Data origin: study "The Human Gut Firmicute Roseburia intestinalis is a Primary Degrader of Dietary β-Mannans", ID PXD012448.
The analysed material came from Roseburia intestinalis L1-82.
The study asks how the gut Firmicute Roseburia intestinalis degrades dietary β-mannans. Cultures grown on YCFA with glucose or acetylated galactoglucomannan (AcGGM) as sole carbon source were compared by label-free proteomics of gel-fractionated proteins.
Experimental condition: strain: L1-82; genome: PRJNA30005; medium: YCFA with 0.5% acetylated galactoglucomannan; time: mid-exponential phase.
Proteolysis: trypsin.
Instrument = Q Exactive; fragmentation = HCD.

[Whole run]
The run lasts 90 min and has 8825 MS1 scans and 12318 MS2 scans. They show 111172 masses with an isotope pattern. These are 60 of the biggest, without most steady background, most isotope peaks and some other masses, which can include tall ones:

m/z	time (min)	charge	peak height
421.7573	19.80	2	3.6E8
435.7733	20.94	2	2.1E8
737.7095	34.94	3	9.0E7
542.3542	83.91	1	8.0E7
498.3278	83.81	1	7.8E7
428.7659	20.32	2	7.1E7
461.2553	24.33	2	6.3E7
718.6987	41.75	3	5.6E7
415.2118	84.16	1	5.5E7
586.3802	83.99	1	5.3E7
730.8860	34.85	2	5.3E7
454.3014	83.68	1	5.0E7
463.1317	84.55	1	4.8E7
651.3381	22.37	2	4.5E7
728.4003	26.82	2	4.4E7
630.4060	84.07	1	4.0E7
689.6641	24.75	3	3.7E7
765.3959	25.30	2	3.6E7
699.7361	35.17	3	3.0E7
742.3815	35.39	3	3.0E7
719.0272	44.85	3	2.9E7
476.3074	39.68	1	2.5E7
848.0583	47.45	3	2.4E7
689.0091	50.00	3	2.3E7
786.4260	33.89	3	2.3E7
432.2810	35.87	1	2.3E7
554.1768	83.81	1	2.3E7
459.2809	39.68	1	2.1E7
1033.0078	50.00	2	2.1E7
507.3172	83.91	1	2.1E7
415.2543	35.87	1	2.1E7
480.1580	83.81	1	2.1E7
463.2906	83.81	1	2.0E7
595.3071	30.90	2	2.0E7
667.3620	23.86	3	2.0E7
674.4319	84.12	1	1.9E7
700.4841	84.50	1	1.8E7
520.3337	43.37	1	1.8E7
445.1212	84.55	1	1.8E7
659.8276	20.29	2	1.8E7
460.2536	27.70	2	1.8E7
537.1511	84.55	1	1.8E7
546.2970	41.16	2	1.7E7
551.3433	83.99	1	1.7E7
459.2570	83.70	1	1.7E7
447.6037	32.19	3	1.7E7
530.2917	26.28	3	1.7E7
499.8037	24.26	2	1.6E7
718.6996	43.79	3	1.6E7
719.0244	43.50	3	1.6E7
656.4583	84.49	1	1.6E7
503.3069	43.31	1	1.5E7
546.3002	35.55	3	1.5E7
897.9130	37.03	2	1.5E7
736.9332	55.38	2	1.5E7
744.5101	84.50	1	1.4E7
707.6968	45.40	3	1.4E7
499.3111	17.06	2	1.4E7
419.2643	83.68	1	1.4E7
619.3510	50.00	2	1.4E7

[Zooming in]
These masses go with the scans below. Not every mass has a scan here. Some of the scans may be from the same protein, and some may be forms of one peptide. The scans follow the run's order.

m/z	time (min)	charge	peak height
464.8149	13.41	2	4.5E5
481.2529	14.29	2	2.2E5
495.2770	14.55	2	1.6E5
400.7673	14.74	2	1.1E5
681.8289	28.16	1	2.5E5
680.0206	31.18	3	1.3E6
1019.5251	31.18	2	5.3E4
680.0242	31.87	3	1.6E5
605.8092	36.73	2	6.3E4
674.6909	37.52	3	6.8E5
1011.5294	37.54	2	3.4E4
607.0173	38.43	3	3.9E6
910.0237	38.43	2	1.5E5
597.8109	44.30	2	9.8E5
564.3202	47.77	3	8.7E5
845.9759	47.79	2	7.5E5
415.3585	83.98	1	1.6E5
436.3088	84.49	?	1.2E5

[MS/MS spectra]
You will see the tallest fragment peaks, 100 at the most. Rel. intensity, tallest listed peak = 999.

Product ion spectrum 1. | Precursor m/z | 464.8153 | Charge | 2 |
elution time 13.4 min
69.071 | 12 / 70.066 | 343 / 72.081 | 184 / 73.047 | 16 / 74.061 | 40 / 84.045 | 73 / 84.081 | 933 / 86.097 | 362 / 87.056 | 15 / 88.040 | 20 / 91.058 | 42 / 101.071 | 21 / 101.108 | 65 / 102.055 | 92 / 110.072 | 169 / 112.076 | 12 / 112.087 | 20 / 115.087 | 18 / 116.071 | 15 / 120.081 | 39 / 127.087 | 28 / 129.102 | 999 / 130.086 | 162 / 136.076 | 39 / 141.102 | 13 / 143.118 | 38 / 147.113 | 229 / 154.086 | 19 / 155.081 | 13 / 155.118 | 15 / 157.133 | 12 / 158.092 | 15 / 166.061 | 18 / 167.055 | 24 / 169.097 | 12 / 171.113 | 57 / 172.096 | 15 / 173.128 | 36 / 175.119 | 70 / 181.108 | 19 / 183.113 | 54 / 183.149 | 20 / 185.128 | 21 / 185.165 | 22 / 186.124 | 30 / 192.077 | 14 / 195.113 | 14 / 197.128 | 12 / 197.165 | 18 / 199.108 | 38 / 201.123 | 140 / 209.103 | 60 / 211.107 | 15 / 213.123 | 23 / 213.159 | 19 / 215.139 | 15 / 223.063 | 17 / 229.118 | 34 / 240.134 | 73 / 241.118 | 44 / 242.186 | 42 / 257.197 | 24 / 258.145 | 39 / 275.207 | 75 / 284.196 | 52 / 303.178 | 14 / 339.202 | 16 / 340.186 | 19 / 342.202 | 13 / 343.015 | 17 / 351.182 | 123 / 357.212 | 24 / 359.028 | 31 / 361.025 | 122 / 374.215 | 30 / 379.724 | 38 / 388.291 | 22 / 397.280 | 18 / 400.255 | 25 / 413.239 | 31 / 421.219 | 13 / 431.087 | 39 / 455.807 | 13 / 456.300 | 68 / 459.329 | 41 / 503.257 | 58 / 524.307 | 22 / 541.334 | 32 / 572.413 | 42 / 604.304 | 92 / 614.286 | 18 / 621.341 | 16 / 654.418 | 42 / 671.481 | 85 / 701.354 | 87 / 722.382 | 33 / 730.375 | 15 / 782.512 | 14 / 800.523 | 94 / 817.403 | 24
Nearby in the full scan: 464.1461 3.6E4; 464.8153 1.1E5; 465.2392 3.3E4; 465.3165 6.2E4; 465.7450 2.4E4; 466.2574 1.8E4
Peak identities: [(147.113, "y1"), (275.207, "y2"), (388.291, "y3"), (459.329, "y4"), (572.413, "y5"), (671.481, "y6"), (800.523, "y7"), (258.145, "b2"), (357.212, "b3"), (541.334, "b5"), (654.418, "b6"), (782.512, "b7"), (129.102, "y1-H2O"), (130.086, "y1-NH3"), (257.197, "y2-H2O"), (240.134, "b2-H2O"), (241.118, "b2-NH3"), (339.202, "b3-H2O"), (340.186, "b3-NH3"), (524.307, "b5-NH3"), (101.108, "a1"), (455.807, "prec-H2O(2+)"), (456.300, "prec-NH3(2+)"), (284.196, "internal VIA"), (342.202, "internal EVI"), (397.280, "internal VIAL"), (413.239, "internal EVIA"), (72.081, "imm V"), (84.045, "imm E-H2O"), (84.081, "imm K-NH3"), (86.097, "imm L/I"), (102.055, "imm E")]
Peptide candidates:
1. KEVIALKK - 0.99
Source protein: Small ribosomal subunit protein uS2 (rpsB, A0AAQ2UBM2)

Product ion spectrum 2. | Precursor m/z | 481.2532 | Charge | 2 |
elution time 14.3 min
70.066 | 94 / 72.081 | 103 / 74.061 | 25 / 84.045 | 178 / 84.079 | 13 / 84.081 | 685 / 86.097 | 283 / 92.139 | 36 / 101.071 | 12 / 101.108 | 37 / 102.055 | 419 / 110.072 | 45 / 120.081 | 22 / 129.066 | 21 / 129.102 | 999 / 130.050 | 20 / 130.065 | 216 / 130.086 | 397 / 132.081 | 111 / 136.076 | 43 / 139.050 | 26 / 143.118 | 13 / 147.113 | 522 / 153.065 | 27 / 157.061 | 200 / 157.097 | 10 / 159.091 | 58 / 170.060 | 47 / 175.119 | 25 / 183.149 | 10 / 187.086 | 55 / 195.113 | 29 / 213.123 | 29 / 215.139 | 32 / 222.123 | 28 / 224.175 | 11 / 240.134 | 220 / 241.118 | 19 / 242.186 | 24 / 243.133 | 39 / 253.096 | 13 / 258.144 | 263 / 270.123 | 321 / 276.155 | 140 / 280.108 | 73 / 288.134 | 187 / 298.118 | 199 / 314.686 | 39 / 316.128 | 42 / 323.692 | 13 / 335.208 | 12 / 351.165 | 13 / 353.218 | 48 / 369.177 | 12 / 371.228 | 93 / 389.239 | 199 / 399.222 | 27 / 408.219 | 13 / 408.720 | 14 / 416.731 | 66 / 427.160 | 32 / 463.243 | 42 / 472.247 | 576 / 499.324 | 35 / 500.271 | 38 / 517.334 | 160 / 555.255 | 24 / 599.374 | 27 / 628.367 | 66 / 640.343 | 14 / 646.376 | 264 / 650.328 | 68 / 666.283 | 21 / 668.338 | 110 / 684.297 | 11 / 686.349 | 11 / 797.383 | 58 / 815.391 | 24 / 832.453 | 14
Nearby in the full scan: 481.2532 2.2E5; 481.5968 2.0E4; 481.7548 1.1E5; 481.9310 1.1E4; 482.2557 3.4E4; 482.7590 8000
Peak identities: [(147.113, "y1"), (276.155, "y2"), (389.239, "y3"), (517.334, "y4"), (646.376, "y5"), (323.692, "y5(2+)"), (832.453, "y6"), (416.731, "y6(2+)"), (316.128, "b2"), (686.349, "b5"), (815.391, "b6"), (129.102, "y1-H2O"), (130.086, "y1-NH3"), (258.144, "y2-H2O"), (371.228, "y3-H2O"), (499.324, "y4-H2O"), (628.367, "y5-H2O"), (314.686, "y5-H2O(2+)"), (408.219, "y6-NH3(2+)"), (298.118, "b2-H2O"), (427.160, "b3-H2O"), (555.255, "b4-H2O"), (668.338, "b5-H2O"), (797.383, "b6-H2O"), (102.055, "a1"), (288.134, "a2"), (472.247, "prec-H2O(2+)"), (215.139, "internal LE-CO"), (242.186, "internal KL"), (243.133, "internal LE"), (500.271, "internal EKLE"), (84.045, "imm E-H2O"), (84.081, "imm K-NH3"), (86.097, "imm L/I"), (101.108, "imm K"), (159.091, "imm W"), (408.720, "y6-NH3(2+) iso1")]
Peptide candidates:
1. EWEKLEK - 0.99
Source protein: Small ribosomal subunit protein uS2 (rpsB, A0AAQ2UBM2)

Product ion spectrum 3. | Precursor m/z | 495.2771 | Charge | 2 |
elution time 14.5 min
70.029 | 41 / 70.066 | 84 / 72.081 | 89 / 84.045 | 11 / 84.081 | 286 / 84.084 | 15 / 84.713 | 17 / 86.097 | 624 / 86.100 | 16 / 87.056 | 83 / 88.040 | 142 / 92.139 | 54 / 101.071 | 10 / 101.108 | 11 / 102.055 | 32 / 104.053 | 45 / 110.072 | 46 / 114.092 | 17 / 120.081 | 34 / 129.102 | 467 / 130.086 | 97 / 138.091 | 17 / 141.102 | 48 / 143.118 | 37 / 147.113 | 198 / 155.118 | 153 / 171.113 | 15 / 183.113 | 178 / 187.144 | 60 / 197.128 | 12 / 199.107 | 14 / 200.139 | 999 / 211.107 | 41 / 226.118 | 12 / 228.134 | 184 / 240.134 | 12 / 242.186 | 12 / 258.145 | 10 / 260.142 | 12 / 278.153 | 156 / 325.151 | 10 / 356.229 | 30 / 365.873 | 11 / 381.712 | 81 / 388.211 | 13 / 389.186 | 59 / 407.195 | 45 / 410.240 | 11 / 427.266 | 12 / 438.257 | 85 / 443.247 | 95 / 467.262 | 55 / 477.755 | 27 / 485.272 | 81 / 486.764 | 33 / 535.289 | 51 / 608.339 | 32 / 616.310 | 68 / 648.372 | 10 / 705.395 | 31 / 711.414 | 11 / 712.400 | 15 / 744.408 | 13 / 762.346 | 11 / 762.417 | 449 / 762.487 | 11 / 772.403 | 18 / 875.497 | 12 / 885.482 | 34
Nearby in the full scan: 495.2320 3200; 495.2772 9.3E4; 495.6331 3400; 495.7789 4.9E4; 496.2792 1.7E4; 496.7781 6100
Peak identities: [(147.113, "y1"), (278.153, "y2"), (407.195, "y3"), (535.289, "y4"), (648.372, "y5"), (705.395, "y6"), (762.417, "y7"), (381.712, "y7(2+)"), (875.497, "y8"), (438.257, "y8(2+)"), (228.134, "b2"), (712.400, "b7"), (129.102, "y1-H2O"), (130.086, "y1-NH3"), (260.142, "y2-H2O"), (389.186, "y3-H2O"), (744.408, "y7-H2O"), (211.107, "b2-NH3"), (325.151, "b4-NH3"), (87.056, "a1"), (200.139, "a2"), (486.764, "prec-NH3(2+)"), (143.118, "internal LG-CO"), (171.113, "internal LG"), (240.134, "internal KE-H2O"), (242.186, "internal IK"), (258.145, "internal KE"), (356.229, "internal GGIK"), (84.045, "imm E-H2O"), (84.081, "imm K-NH3"), (86.097, "imm L/I"), (101.108, "imm K"), (102.055, "imm E"), (104.053, "imm M")]
Peptide candidates:
1. NLGGIKEMK - 0.99
Source protein: Small ribosomal subunit protein uS2 (rpsB, A0AAQ2UBM2)

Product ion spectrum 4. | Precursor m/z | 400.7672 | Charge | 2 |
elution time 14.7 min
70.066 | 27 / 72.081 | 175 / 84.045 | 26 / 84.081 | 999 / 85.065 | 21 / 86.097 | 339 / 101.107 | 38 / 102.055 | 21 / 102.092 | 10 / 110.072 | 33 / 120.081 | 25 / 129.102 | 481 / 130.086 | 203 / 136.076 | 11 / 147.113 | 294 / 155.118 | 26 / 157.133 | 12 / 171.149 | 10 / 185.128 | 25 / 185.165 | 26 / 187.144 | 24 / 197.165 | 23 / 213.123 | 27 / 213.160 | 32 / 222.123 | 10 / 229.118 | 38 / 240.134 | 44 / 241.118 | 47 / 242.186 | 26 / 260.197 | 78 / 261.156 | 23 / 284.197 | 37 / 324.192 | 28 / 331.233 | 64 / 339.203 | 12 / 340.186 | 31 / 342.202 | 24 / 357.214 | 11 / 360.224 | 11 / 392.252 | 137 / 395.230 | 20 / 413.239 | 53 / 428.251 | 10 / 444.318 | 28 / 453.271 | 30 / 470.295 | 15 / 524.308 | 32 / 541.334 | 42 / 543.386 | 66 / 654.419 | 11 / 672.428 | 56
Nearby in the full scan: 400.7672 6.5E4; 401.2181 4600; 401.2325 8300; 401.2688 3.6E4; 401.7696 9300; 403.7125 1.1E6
Compared with scan 1, the neutral mass is about 128.10 Da lighter. Shared peaks include scan 1's b3, b5, b6 and y1. Moved by the same mass: that scan's y3 to 260.197 (y2 here), y4 to 331.233 (y3 here), y5 to 444.318 (y4 here), y6 to 543.386 (y5 here), y7 to 672.428 (y6 here).
Peak identities: [(147.113, "y1"), (260.197, "y2"), (331.233, "y3"), (444.318, "y4"), (543.386, "y5"), (672.428, "y6"), (357.214, "b3"), (470.295, "b4"), (541.334, "b5"), (654.419, "b6"), (129.102, "y1-H2O"), (130.086, "y1-NH3"), (242.186, "y2-H2O"), (240.134, "b2-H2O"), (241.118, "b2-NH3"), (339.203, "b3-H2O"), (340.186, "b3-NH3"), (453.271, "b4-NH3"), (524.308, "b5-NH3"), (101.107, "a1"), (392.252, "prec-NH3(2+)"), (157.133, "internal IA-CO"), (185.128, "internal IA"), (185.165, "internal VI-CO"), (213.160, "internal VI"), (229.118, "internal EV"), (284.197, "internal VIA"), (324.192, "internal EVI-H2O"), (342.202, "internal EVI"), (413.239, "internal EVIA"), (72.081, "imm V"), (84.045, "imm E-H2O"), (84.081, "imm K-NH3"), (86.097, "imm L/I"), (102.055, "imm E")]
Peptide candidates:
1. KEVIALK - 0.99
Source protein: Small ribosomal subunit protein uS2 (rpsB, A0AAQ2UBM2)

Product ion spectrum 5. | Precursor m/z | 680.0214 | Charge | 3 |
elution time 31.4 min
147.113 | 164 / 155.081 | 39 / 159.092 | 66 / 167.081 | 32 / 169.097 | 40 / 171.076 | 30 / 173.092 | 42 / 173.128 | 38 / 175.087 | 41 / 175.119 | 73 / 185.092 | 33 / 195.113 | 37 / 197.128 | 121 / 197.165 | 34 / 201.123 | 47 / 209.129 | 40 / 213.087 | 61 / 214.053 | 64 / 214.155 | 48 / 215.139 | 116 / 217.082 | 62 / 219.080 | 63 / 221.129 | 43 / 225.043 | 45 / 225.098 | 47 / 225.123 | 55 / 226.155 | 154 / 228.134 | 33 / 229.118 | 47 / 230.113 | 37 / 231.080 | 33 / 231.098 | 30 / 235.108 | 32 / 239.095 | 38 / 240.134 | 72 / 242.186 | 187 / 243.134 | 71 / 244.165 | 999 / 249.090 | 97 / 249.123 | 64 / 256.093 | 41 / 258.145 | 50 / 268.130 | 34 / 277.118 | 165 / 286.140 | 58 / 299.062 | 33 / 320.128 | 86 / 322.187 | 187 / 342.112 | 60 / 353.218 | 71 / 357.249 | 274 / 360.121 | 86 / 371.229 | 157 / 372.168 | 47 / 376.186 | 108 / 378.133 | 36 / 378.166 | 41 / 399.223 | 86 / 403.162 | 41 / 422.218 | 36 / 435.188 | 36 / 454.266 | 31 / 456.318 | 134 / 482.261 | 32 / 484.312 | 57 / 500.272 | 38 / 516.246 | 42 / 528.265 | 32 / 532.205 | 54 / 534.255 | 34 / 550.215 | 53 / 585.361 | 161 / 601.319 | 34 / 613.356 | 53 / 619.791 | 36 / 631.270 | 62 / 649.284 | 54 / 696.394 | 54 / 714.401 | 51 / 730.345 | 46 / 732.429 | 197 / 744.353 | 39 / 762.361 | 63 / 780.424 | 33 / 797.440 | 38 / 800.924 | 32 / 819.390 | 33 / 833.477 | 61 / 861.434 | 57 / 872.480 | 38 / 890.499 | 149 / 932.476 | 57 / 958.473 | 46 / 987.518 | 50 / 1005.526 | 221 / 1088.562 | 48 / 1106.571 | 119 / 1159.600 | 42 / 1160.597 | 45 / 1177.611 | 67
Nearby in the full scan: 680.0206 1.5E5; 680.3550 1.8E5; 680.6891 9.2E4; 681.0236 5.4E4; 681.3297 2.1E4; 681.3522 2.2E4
Peak identities: [(147.113, "y1"), (244.165, "y2"), (357.249, "y3"), (456.318, "y4"), (585.361, "y5"), (732.429, "y6"), (833.477, "y7"), (890.499, "y8"), (1005.526, "y9"), (1106.571, "y10"), (1177.611, "y11"), (242.186, "b2"), (371.229, "b3"), (484.312, "b4"), (613.356, "b5"), (714.401, "b6"), (861.434, "b7"), (932.476, "b8"), (226.155, "y2-H2O"), (872.480, "y8-H2O"), (987.518, "y9-H2O"), (1088.562, "y10-H2O"), (1159.600, "y11-H2O"), (353.218, "b3-H2O"), (696.394, "b6-H2O"), (797.440, "b7-CH4SO"), (422.218, "b7-H2O(2+)"), (155.081, "internal AT-H2O"), (173.092, "internal AT"), (201.123, "internal EV-CO"), (213.087, "internal ET-H2O"), (215.139, "internal EI-CO"), (217.082, "internal TD"), (219.080, "internal M[+15.9949]A"), (221.129, "internal TF-CO"), (225.123, "internal EI-H2O"), (229.118, "internal EV"), (231.080, "internal TM[+15.9949]-H2O"), (231.098, "internal ET"), (240.134, "internal KE-H2O"), (243.134, "internal EI"), (249.090, "internal TM[+15.9949]"), (249.123, "internal TF"), (258.145, "internal KE"), (277.118, "internal FE"), (320.128, "internal TM[+15.9949]A"), (360.121, "internal ETM[+15.9949]-H2O"), (376.186, "internal FEV"), (378.133, "internal ETM[+15.9949]"), (378.166, "internal TFE"), (435.188, "internal GTFE"), (500.272, "internal KEIE"), (1160.597, "y11-H2O iso1")]
Peptide candidates:
1. LKEIETM[+15.9949]ATDGTFEVLPK - 0.99
Source protein: Small ribosomal subunit protein uS2 (rpsB, A0AAQ2UBM2)

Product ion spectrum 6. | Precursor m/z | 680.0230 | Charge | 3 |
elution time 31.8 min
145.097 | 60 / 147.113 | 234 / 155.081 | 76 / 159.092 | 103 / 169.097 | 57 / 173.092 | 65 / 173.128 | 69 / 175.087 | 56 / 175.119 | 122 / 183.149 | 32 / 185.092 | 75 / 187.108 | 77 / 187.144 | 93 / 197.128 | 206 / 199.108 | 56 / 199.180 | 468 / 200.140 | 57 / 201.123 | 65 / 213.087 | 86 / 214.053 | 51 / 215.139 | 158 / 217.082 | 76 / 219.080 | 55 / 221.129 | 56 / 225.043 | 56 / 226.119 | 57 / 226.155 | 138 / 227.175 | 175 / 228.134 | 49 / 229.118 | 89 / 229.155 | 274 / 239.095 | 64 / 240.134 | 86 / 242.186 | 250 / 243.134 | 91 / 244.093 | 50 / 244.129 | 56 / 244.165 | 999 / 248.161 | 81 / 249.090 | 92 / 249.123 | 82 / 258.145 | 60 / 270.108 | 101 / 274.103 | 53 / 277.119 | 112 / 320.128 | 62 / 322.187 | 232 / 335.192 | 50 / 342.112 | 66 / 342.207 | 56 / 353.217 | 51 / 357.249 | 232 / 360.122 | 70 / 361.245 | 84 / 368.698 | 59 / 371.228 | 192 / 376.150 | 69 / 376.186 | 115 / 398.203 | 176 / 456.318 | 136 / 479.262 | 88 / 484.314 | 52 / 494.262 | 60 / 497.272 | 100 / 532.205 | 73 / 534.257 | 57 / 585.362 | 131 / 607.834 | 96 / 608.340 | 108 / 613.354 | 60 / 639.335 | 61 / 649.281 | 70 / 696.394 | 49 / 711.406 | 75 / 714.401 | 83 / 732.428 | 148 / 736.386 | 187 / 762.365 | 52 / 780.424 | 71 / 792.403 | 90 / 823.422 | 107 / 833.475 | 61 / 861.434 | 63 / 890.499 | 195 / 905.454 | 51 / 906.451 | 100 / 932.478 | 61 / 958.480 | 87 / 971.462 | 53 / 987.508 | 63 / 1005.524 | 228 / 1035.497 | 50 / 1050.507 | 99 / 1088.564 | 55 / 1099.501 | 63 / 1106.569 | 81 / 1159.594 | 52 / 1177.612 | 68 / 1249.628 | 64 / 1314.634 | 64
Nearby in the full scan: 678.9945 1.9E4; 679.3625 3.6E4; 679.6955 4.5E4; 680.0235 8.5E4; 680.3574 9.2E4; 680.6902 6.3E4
The same precursor as scan 5 and at about the same time. Shared peaks include that scan's y4, y5, y6, y7, y8, y9, y10 and y11.
Peak identities: [(147.113, "y1"), (244.165, "y2"), (357.249, "y3"), (456.318, "y4"), (585.362, "y5"), (732.428, "y6"), (833.475, "y7"), (890.499, "y8"), (1005.524, "y9"), (1106.569, "y10"), (1177.612, "y11"), (242.186, "b2"), (371.228, "b3"), (484.314, "b4"), (613.354, "b5"), (714.401, "b6"), (861.434, "b7"), (932.478, "b8"), (226.155, "y2-H2O"), (987.508, "y9-H2O"), (494.262, "y9-H2O(2+)"), (1088.564, "y10-H2O"), (1159.594, "y11-H2O"), (353.217, "b3-H2O"), (696.394, "b6-H2O"), (274.103, "internal TDG"), (320.128, "internal TM[+15.9949]A"), (376.186, "internal FEV")]
Peptide candidates:
1. LKEIETM[+15.9949]ATDGTFEVLPK - 0.99
Source protein: Small ribosomal subunit protein uS2 (rpsB, A0AAQ2UBM2)

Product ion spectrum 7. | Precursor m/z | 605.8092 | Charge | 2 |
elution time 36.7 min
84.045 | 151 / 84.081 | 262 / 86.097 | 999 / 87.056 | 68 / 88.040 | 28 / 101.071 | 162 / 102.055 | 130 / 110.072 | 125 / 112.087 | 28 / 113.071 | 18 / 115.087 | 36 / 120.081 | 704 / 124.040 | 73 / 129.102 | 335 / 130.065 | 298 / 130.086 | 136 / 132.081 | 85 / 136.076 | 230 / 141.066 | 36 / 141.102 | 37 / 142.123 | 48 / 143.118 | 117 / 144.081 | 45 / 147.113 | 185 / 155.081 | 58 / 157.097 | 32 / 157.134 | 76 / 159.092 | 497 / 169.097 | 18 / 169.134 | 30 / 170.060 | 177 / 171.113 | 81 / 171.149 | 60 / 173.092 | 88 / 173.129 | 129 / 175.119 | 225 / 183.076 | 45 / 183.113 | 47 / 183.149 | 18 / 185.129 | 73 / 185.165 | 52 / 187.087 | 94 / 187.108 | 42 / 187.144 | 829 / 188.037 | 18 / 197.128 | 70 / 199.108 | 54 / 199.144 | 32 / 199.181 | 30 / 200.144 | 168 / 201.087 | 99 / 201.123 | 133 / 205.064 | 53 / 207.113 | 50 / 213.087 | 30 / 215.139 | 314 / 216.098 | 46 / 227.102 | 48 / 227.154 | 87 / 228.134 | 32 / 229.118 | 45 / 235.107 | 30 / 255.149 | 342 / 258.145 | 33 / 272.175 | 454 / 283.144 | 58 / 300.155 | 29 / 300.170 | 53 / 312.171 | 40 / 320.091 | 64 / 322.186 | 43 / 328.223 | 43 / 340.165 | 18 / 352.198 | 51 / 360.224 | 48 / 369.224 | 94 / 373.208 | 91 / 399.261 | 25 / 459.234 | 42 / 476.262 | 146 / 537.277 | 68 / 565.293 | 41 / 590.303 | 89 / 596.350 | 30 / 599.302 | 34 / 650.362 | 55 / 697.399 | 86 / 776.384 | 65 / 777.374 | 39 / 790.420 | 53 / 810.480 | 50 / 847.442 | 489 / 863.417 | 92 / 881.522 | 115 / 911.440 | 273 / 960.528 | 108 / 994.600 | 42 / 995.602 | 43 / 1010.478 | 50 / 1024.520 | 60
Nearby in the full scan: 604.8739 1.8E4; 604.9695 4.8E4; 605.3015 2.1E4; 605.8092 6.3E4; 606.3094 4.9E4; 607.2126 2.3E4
Peak identities: [(175.119, "y1"), (322.186, "y2"), (537.277, "y4"), (650.362, "y5"), (911.440, "y8"), (1024.520, "y9"), (300.170, "b2"), (790.420, "y7-CH4SO"), (847.442, "y8-CH4SO"), (960.528, "y9-CH4SO"), (272.175, "a2"), (228.134, "internal LGG"), (86.097, "imm L/I"), (87.056, "imm N"), (112.087, "imm R-NH3"), (120.081, "imm F"), (159.092, "imm W")]
Peptide candidates:
1. WLGGM[+15.9949]LTNFR - 0.99
Source protein: Small ribosomal subunit protein uS2 (rpsB, A0AAQ2UBM2)

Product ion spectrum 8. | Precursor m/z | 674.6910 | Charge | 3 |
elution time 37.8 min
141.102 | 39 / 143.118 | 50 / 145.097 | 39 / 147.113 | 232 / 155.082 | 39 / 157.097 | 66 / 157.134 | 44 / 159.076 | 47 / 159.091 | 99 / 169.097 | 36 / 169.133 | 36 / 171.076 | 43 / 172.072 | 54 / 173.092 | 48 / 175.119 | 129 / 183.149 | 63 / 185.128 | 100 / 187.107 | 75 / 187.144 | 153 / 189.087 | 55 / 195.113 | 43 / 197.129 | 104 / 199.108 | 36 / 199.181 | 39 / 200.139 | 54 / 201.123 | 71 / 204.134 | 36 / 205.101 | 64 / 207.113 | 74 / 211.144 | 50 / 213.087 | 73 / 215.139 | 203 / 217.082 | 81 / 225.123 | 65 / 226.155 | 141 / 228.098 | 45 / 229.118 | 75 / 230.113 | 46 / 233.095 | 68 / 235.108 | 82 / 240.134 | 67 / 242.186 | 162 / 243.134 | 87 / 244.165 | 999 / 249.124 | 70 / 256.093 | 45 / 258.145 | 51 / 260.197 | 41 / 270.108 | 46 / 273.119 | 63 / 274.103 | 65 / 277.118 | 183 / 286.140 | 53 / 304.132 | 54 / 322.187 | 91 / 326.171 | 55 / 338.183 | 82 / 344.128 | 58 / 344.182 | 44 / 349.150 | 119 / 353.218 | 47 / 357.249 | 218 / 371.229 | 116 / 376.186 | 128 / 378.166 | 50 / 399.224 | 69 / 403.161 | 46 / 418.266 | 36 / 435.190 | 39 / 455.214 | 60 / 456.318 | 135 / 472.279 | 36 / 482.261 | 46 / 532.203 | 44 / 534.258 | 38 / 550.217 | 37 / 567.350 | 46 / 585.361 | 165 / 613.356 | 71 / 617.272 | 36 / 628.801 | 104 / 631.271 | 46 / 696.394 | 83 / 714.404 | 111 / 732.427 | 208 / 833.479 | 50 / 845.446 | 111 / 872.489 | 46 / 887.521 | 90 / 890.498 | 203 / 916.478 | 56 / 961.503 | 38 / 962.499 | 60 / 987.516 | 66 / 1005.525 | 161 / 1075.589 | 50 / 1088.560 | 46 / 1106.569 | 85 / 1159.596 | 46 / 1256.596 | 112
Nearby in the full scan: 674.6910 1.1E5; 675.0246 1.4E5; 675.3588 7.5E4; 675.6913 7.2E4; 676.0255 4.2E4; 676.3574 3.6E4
Relative to scan 5, this peptide measures about 15.99 Da lighter. The peaks in common include that scan's y3, y4, y5, y6, y7, y8, y9 and y10. Moved by the same mass: scan 5's b7 to 845.446, b8 to 916.478.
Peak identities: [(147.113, "y1"), (244.165, "y2"), (357.249, "y3"), (456.318, "y4"), (585.361, "y5"), (732.427, "y6"), (833.479, "y7"), (890.498, "y8"), (1005.525, "y9"), (1106.569, "y10"), (242.186, "b2"), (371.229, "b3"), (613.356, "b5"), (714.404, "b6"), (845.446, "b7"), (916.478, "b8"), (226.155, "y2-H2O"), (567.350, "y5-H2O"), (872.489, "y8-H2O"), (987.516, "y9-H2O"), (1088.560, "y10-H2O"), (1159.596, "y11-H2O"), (353.218, "b3-H2O"), (696.394, "b6-H2O"), (145.097, "internal AT-CO"), (155.082, "internal AT-H2O"), (159.076, "internal GT"), (173.092, "internal AT"), (183.149, "internal LP-CO"), (189.087, "internal TD-CO"), (201.123, "internal EV-CO"), (205.101, "internal TM-CO"), (211.144, "internal LP"), (215.139, "internal EI-CO"), (217.082, "internal TD"), (225.123, "internal EI-H2O"), (229.118, "internal EV"), (233.095, "internal TM"), (240.134, "internal KE-H2O"), (243.134, "internal EI"), (249.124, "internal TF"), (256.093, "internal TDG-H2O"), (258.145, "internal KE"), (274.103, "internal TDG"), (277.118, "internal FE"), (304.132, "internal TMA"), (326.171, "internal IET-H2O"), (344.182, "internal IET"), (376.186, "internal FEV"), (378.166, "internal TFE"), (435.190, "internal GTFE")]
Peptide candidates:
1. LKEIETMATDGTFEVLPK - 0.99
Source protein: Small ribosomal subunit protein uS2 (rpsB, A0AAQ2UBM2)

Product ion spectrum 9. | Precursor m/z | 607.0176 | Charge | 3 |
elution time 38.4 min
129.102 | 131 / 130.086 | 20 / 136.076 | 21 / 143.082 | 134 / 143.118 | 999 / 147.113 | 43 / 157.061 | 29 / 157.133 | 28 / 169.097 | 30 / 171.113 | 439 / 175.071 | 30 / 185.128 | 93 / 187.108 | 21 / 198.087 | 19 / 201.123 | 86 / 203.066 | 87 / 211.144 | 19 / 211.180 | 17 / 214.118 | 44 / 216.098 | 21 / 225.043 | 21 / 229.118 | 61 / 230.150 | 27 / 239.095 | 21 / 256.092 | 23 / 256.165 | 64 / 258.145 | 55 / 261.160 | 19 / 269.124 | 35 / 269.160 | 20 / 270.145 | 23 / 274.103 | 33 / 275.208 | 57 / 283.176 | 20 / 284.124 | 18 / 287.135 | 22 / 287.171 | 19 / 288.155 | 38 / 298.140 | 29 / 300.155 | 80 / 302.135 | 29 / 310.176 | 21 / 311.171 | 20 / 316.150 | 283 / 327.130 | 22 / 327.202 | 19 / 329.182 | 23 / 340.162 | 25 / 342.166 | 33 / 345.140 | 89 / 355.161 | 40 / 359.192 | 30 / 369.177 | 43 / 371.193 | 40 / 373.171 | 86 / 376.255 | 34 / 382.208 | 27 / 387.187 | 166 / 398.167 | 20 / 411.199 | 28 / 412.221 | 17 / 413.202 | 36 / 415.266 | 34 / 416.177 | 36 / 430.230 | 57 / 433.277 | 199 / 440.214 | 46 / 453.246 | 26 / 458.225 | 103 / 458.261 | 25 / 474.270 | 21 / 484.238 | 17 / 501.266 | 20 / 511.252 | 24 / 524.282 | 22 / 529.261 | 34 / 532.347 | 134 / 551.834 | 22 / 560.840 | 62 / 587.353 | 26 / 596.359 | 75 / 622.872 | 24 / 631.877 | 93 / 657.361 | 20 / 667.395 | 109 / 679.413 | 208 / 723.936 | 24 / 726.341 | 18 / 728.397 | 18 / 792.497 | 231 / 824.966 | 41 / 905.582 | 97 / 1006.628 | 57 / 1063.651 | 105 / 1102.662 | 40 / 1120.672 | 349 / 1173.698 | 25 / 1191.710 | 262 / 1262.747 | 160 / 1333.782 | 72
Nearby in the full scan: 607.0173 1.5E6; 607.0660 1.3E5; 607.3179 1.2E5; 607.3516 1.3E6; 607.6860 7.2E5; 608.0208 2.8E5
Peak identities: [(147.113, "y1"), (275.208, "y2"), (376.255, "y3"), (433.277, "y4"), (532.347, "y5"), (679.413, "y6"), (792.497, "y7"), (905.582, "y8"), (1006.628, "y9"), (1063.651, "y10"), (1120.672, "y11"), (560.840, "y11(2+)"), (1191.710, "y12"), (596.359, "y12(2+)"), (1262.747, "y13"), (631.877, "y13(2+)"), (1333.782, "y14"), (667.395, "y14(2+)"), (723.936, "y15(2+)"), (824.966, "y17(2+)"), (171.113, "b2"), (258.145, "b3"), (373.171, "b4"), (129.102, "y1-H2O"), (130.086, "y1-NH3"), (415.266, "y4-H2O"), (1102.662, "y11-H2O"), (551.834, "y11-H2O(2+)"), (1173.698, "y12-H2O"), (587.353, "y12-H2O(2+)"), (622.872, "y13-H2O(2+)"), (355.161, "b4-H2O"), (143.118, "a2"), (230.150, "a3"), (143.082, "internal AA"), (157.133, "internal IA-CO"), (169.097, "internal VS-H2O"), (175.071, "internal SD-CO"), (185.128, "internal IA"), (187.108, "internal VS"), (198.087, "internal GGT-H2O"), (201.123, "internal DI-CO"), (203.066, "internal SD"), (214.118, "internal AAA"), (216.098, "internal GGT"), (229.118, "internal DI"), (256.165, "internal IAA"), (261.160, "internal LF"), (269.160, "internal GTK-H2O"), (284.124, "internal VSD-H2O"), (287.135, "internal AGGT"), (287.171, "internal GTK"), (298.140, "internal SDI-H2O"), (300.155, "internal DIA"), (302.135, "internal VSD"), (316.150, "internal SDI"), (327.202, "internal IAAA"), (329.182, "internal GGTI"), (371.193, "internal DIAA"), (387.187, "internal SDIA")]
Peptide candidates:
1. AVSDIAAAGGTILFVGTKK - 0.99
Source protein: Small ribosomal subunit protein uS2 (rpsB, A0AAQ2UBM2)

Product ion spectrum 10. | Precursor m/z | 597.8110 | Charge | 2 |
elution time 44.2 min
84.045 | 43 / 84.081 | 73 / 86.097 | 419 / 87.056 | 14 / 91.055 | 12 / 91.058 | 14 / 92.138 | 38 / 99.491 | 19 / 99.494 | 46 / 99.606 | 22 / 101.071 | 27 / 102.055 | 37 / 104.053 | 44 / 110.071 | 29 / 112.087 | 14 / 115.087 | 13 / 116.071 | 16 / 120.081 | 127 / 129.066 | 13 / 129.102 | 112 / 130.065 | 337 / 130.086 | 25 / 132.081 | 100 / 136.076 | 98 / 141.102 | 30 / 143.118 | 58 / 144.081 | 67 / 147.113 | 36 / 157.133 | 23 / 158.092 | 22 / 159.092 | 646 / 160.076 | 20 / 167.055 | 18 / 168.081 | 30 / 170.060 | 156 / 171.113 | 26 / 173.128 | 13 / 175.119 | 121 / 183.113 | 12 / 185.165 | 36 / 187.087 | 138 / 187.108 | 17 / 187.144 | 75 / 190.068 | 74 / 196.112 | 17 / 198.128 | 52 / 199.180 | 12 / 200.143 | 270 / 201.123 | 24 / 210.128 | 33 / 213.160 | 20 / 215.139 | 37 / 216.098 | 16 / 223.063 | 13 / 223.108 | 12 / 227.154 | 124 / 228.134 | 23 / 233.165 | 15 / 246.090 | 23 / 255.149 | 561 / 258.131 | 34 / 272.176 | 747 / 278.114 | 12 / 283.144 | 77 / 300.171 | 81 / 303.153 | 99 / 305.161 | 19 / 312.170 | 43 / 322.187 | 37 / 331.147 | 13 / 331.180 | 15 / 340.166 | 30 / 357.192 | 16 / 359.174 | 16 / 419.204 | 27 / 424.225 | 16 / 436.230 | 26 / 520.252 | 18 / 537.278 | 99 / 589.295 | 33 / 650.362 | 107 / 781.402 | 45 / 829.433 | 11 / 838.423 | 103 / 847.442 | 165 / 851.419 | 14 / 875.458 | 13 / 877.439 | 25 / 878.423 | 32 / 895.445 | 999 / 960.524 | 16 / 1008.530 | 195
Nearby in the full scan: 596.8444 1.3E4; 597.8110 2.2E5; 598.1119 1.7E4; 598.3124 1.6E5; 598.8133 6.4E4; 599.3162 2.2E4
Relative to scan 7, the neutral mass is about 16.00 Da lighter. Shared peaks include scan 7's b2, y1, y2, y4 and y5. Moved by the same mass: that scan's y8 to 895.445, y9 to 1008.530.
Peak identities: [(175.119, "y1"), (322.187, "y2"), (436.230, "y3"), (537.278, "y4"), (650.362, "y5"), (781.402, "y6"), (838.423, "y7"), (895.445, "y8"), (1008.530, "y9"), (300.171, "b2"), (357.192, "b3"), (158.092, "y1-NH3"), (305.161, "y2-NH3"), (419.204, "y3-NH3"), (520.252, "y4-NH3"), (877.439, "y8-H2O"), (878.423, "y8-NH3"), (272.176, "a2"), (589.295, "prec-NH3(2+)"), (143.118, "internal LG-CO"), (171.113, "internal LG"), (187.144, "internal LT-CO"), (215.139, "internal LT"), (216.098, "internal TN"), (228.134, "internal LGG"), (246.090, "internal GGM"), (359.174, "internal LGGM"), (86.097, "imm L/I"), (87.056, "imm N"), (104.053, "imm M"), (112.087, "imm R-NH3"), (120.081, "imm F"), (159.092, "imm W")]
Peptide candidates:
1. WLGGMLTNFR - 0.99
Source protein: Small ribosomal subunit protein uS2 (rpsB, A0AAQ2UBM2)

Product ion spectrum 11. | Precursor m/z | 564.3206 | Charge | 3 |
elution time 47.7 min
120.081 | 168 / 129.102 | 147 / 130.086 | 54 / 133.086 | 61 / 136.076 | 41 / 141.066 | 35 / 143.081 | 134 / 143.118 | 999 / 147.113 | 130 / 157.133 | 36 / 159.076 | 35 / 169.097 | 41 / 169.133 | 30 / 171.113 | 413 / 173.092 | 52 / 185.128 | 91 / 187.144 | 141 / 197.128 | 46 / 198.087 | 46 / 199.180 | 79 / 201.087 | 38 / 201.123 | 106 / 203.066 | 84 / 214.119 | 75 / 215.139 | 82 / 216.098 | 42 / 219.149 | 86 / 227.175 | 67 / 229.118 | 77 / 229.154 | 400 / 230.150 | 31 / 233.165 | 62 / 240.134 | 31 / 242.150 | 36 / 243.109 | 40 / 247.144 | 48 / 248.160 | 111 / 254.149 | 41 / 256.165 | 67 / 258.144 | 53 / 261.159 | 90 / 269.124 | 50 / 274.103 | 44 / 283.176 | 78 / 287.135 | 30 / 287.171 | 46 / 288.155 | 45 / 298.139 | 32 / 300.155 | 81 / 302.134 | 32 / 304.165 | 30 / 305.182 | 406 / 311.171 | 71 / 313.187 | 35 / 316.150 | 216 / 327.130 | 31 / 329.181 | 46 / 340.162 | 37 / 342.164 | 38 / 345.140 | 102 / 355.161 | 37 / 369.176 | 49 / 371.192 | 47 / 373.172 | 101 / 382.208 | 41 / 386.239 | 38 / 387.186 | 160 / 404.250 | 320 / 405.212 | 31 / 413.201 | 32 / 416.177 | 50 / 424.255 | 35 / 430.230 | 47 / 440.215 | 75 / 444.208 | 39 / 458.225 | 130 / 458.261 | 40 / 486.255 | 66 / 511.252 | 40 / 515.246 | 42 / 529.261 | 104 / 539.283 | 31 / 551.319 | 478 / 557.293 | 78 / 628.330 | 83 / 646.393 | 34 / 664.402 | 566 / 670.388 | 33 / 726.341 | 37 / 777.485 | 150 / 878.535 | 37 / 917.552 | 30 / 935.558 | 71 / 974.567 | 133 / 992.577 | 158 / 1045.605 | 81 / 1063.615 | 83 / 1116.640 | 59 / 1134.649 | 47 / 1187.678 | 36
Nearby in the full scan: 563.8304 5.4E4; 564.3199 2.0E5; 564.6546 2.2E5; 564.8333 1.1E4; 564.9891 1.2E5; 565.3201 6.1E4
Compared with scan 9, the neutral mass is about 128.09 Da lighter. Recurring here: that scan's b2, b3, b4 and y1. Moved by the same mass: scan 9's y3 to 248.160 (y2 here), y4 to 305.182 (y3 here), y5 to 404.250 (y4 here), y6 to 551.319 (y5 here), y7 to 664.402 (y6 here).
Peak identities: [(147.113, "y1"), (248.160, "y2"), (305.182, "y3"), (404.250, "y4"), (551.319, "y5"), (664.402, "y6"), (777.485, "y7"), (878.535, "y8"), (935.558, "y9"), (992.577, "y10"), (1063.615, "y11"), (1134.649, "y12"), (171.113, "b2"), (258.144, "b3"), (373.172, "b4"), (486.255, "b5"), (557.293, "b6"), (628.330, "b7"), (129.102, "y1-H2O"), (130.086, "y1-NH3"), (287.171, "y3-H2O"), (288.155, "y3-NH3"), (386.239, "y4-H2O"), (646.393, "y6-H2O"), (917.552, "y9-H2O"), (974.567, "y10-H2O"), (1045.605, "y11-H2O"), (1116.640, "y12-H2O"), (1187.678, "y13-H2O"), (240.134, "b3-H2O"), (355.161, "b4-H2O"), (539.283, "b6-H2O"), (143.118, "a2"), (230.150, "a3"), (458.261, "a5"), (141.066, "internal GT-H2O"), (143.081, "internal AA"), (157.133, "internal IA-CO"), (159.076, "internal GT"), (185.128, "internal IA"), (187.144, "internal TI-CO"), (197.128, "internal TI-H2O"), (198.087, "internal GGT-H2O"), (199.180, "internal IL-CO"), (201.123, "internal DI-CO"), (203.066, "internal SD"), (214.119, "internal AAA"), (215.139, "internal TI"), (216.098, "internal GGT"), (219.149, "internal FV-CO"), (227.175, "internal IL"), (229.118, "internal DI"), (233.165, "internal LF-CO"), (247.144, "internal FV"), (256.165, "internal IAA"), (261.159, "internal LF"), (287.135, "internal AGGT"), (298.139, "internal SDI-H2O"), (300.155, "internal DIA"), (302.134, "internal VSD"), (304.165, "internal FVG"), (316.150, "internal SDI"), (329.181, "internal GGTI"), (371.192, "internal DIAA"), (387.186, "internal SDIA"), (405.212, "internal FVGT"), (120.081, "imm F")]
Peptide candidates:
1. AVSDIAAAGGTILFVGTK - 0.99
Source protein: Small ribosomal subunit protein uS2 (rpsB, A0AAQ2UBM2)

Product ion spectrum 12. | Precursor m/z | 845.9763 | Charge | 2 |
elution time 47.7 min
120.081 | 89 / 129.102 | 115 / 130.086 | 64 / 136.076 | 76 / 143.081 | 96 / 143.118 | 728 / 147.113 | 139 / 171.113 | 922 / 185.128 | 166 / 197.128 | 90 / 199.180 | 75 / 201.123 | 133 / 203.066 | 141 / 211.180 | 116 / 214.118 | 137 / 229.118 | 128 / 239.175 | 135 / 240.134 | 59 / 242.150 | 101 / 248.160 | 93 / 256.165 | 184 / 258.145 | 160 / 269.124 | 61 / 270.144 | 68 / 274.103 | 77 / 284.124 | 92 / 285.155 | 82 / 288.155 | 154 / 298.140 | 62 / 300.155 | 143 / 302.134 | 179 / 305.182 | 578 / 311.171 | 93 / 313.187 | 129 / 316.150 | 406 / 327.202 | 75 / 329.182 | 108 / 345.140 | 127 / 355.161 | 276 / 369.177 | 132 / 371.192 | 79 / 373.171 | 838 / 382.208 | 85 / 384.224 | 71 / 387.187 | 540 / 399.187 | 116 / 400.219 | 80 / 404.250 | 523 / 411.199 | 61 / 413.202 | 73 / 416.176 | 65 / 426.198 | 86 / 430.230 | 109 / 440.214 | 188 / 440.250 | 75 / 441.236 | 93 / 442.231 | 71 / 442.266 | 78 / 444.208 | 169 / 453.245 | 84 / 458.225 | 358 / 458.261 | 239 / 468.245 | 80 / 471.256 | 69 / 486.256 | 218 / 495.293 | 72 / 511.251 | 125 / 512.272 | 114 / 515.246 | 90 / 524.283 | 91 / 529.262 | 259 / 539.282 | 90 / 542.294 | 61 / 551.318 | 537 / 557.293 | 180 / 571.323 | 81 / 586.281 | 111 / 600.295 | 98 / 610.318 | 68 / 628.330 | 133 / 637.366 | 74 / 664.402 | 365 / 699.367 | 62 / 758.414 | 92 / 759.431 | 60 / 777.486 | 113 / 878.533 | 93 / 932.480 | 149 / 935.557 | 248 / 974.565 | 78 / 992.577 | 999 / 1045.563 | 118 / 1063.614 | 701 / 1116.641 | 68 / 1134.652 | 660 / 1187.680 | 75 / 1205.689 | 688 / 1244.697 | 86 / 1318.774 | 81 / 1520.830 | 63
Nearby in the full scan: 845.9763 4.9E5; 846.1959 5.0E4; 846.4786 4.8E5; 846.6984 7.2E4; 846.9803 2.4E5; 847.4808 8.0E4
Same neutral mass as scan 11, at another charge and at about the same time. Recurring here: scan 11's y5, y6, y7, y8, y9, y10, y11 and y12.
Peak identities: [(147.113, "y1"), (248.160, "y2"), (305.182, "y3"), (404.250, "y4"), (551.318, "y5"), (664.402, "y6"), (777.486, "y7"), (878.533, "y8"), (935.557, "y9"), (992.577, "y10"), (1063.614, "y11"), (1134.652, "y12"), (1205.689, "y13"), (1318.774, "y14"), (1520.830, "y16"), (171.113, "b2"), (258.145, "b3"), (373.171, "b4"), (486.256, "b5"), (557.293, "b6"), (628.330, "b7"), (699.367, "b8"), (129.102, "y1-H2O"), (130.086, "y1-NH3"), (288.155, "y3-NH3"), (974.565, "y10-H2O"), (1116.641, "y12-H2O"), (1187.680, "y13-H2O"), (240.134, "b3-H2O"), (355.161, "b4-H2O"), (468.245, "b5-H2O"), (539.282, "b6-H2O"), (610.318, "b7-H2O"), (143.118, "a2"), (458.261, "a5"), (143.081, "internal AA"), (185.128, "internal IA"), (201.123, "internal DI-CO"), (203.066, "internal SD"), (214.118, "internal AAA"), (229.118, "internal DI"), (256.165, "internal IAA"), (284.124, "internal VSD-H2O"), (298.140, "internal SDI-H2O"), (300.155, "internal DIA"), (302.134, "internal VSD"), (316.150, "internal SDI"), (327.202, "internal IAAA"), (329.182, "internal GGTI"), (371.192, "internal DIAA"), (387.187, "internal SDIA"), (120.081, "imm F")]
Peptide candidates:
1. AVSDIAAAGGTILFVGTK - 0.99
Source protein: Small ribosomal subunit protein uS2 (rpsB, A0AAQ2UBM2)

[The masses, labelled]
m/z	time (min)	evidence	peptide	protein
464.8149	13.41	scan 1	KEVIALKK	rpsB
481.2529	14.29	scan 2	EWEKLEK	rpsB
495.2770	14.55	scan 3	NLGGIKEMK	rpsB
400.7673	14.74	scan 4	KEVIALK	rpsB
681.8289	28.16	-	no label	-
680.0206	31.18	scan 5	LKEIETM[+15.9949]ATDGTFEVLPK	rpsB
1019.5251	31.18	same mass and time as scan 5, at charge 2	LKEIETM[+15.9949]ATDGTFEVLPK	rpsB
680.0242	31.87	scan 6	LKEIETM[+15.9949]ATDGTFEVLPK	rpsB
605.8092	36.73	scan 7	WLGGM[+15.9949]LTNFR	rpsB
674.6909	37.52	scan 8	LKEIETMATDGTFEVLPK	rpsB
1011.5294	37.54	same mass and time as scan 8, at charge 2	LKEIETMATDGTFEVLPK	rpsB
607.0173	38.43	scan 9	AVSDIAAAGGTILFVGTKK	rpsB
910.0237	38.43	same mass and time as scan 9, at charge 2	AVSDIAAAGGTILFVGTKK	rpsB
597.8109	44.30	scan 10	WLGGMLTNFR	rpsB
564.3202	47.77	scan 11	AVSDIAAAGGTILFVGTK	rpsB
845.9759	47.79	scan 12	AVSDIAAAGGTILFVGTK	rpsB
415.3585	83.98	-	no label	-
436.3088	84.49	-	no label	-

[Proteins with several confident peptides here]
- Scans 1, 2, 3, 4, 5, 6, 7, 8, 9, 10, 11 and 12: 8 peptides of Small ribosomal subunit protein uS2 (rpsB, A0AAQ2UBM2). These scans cover residues 56-74, 96-105 and 114-155 of its 247 residues.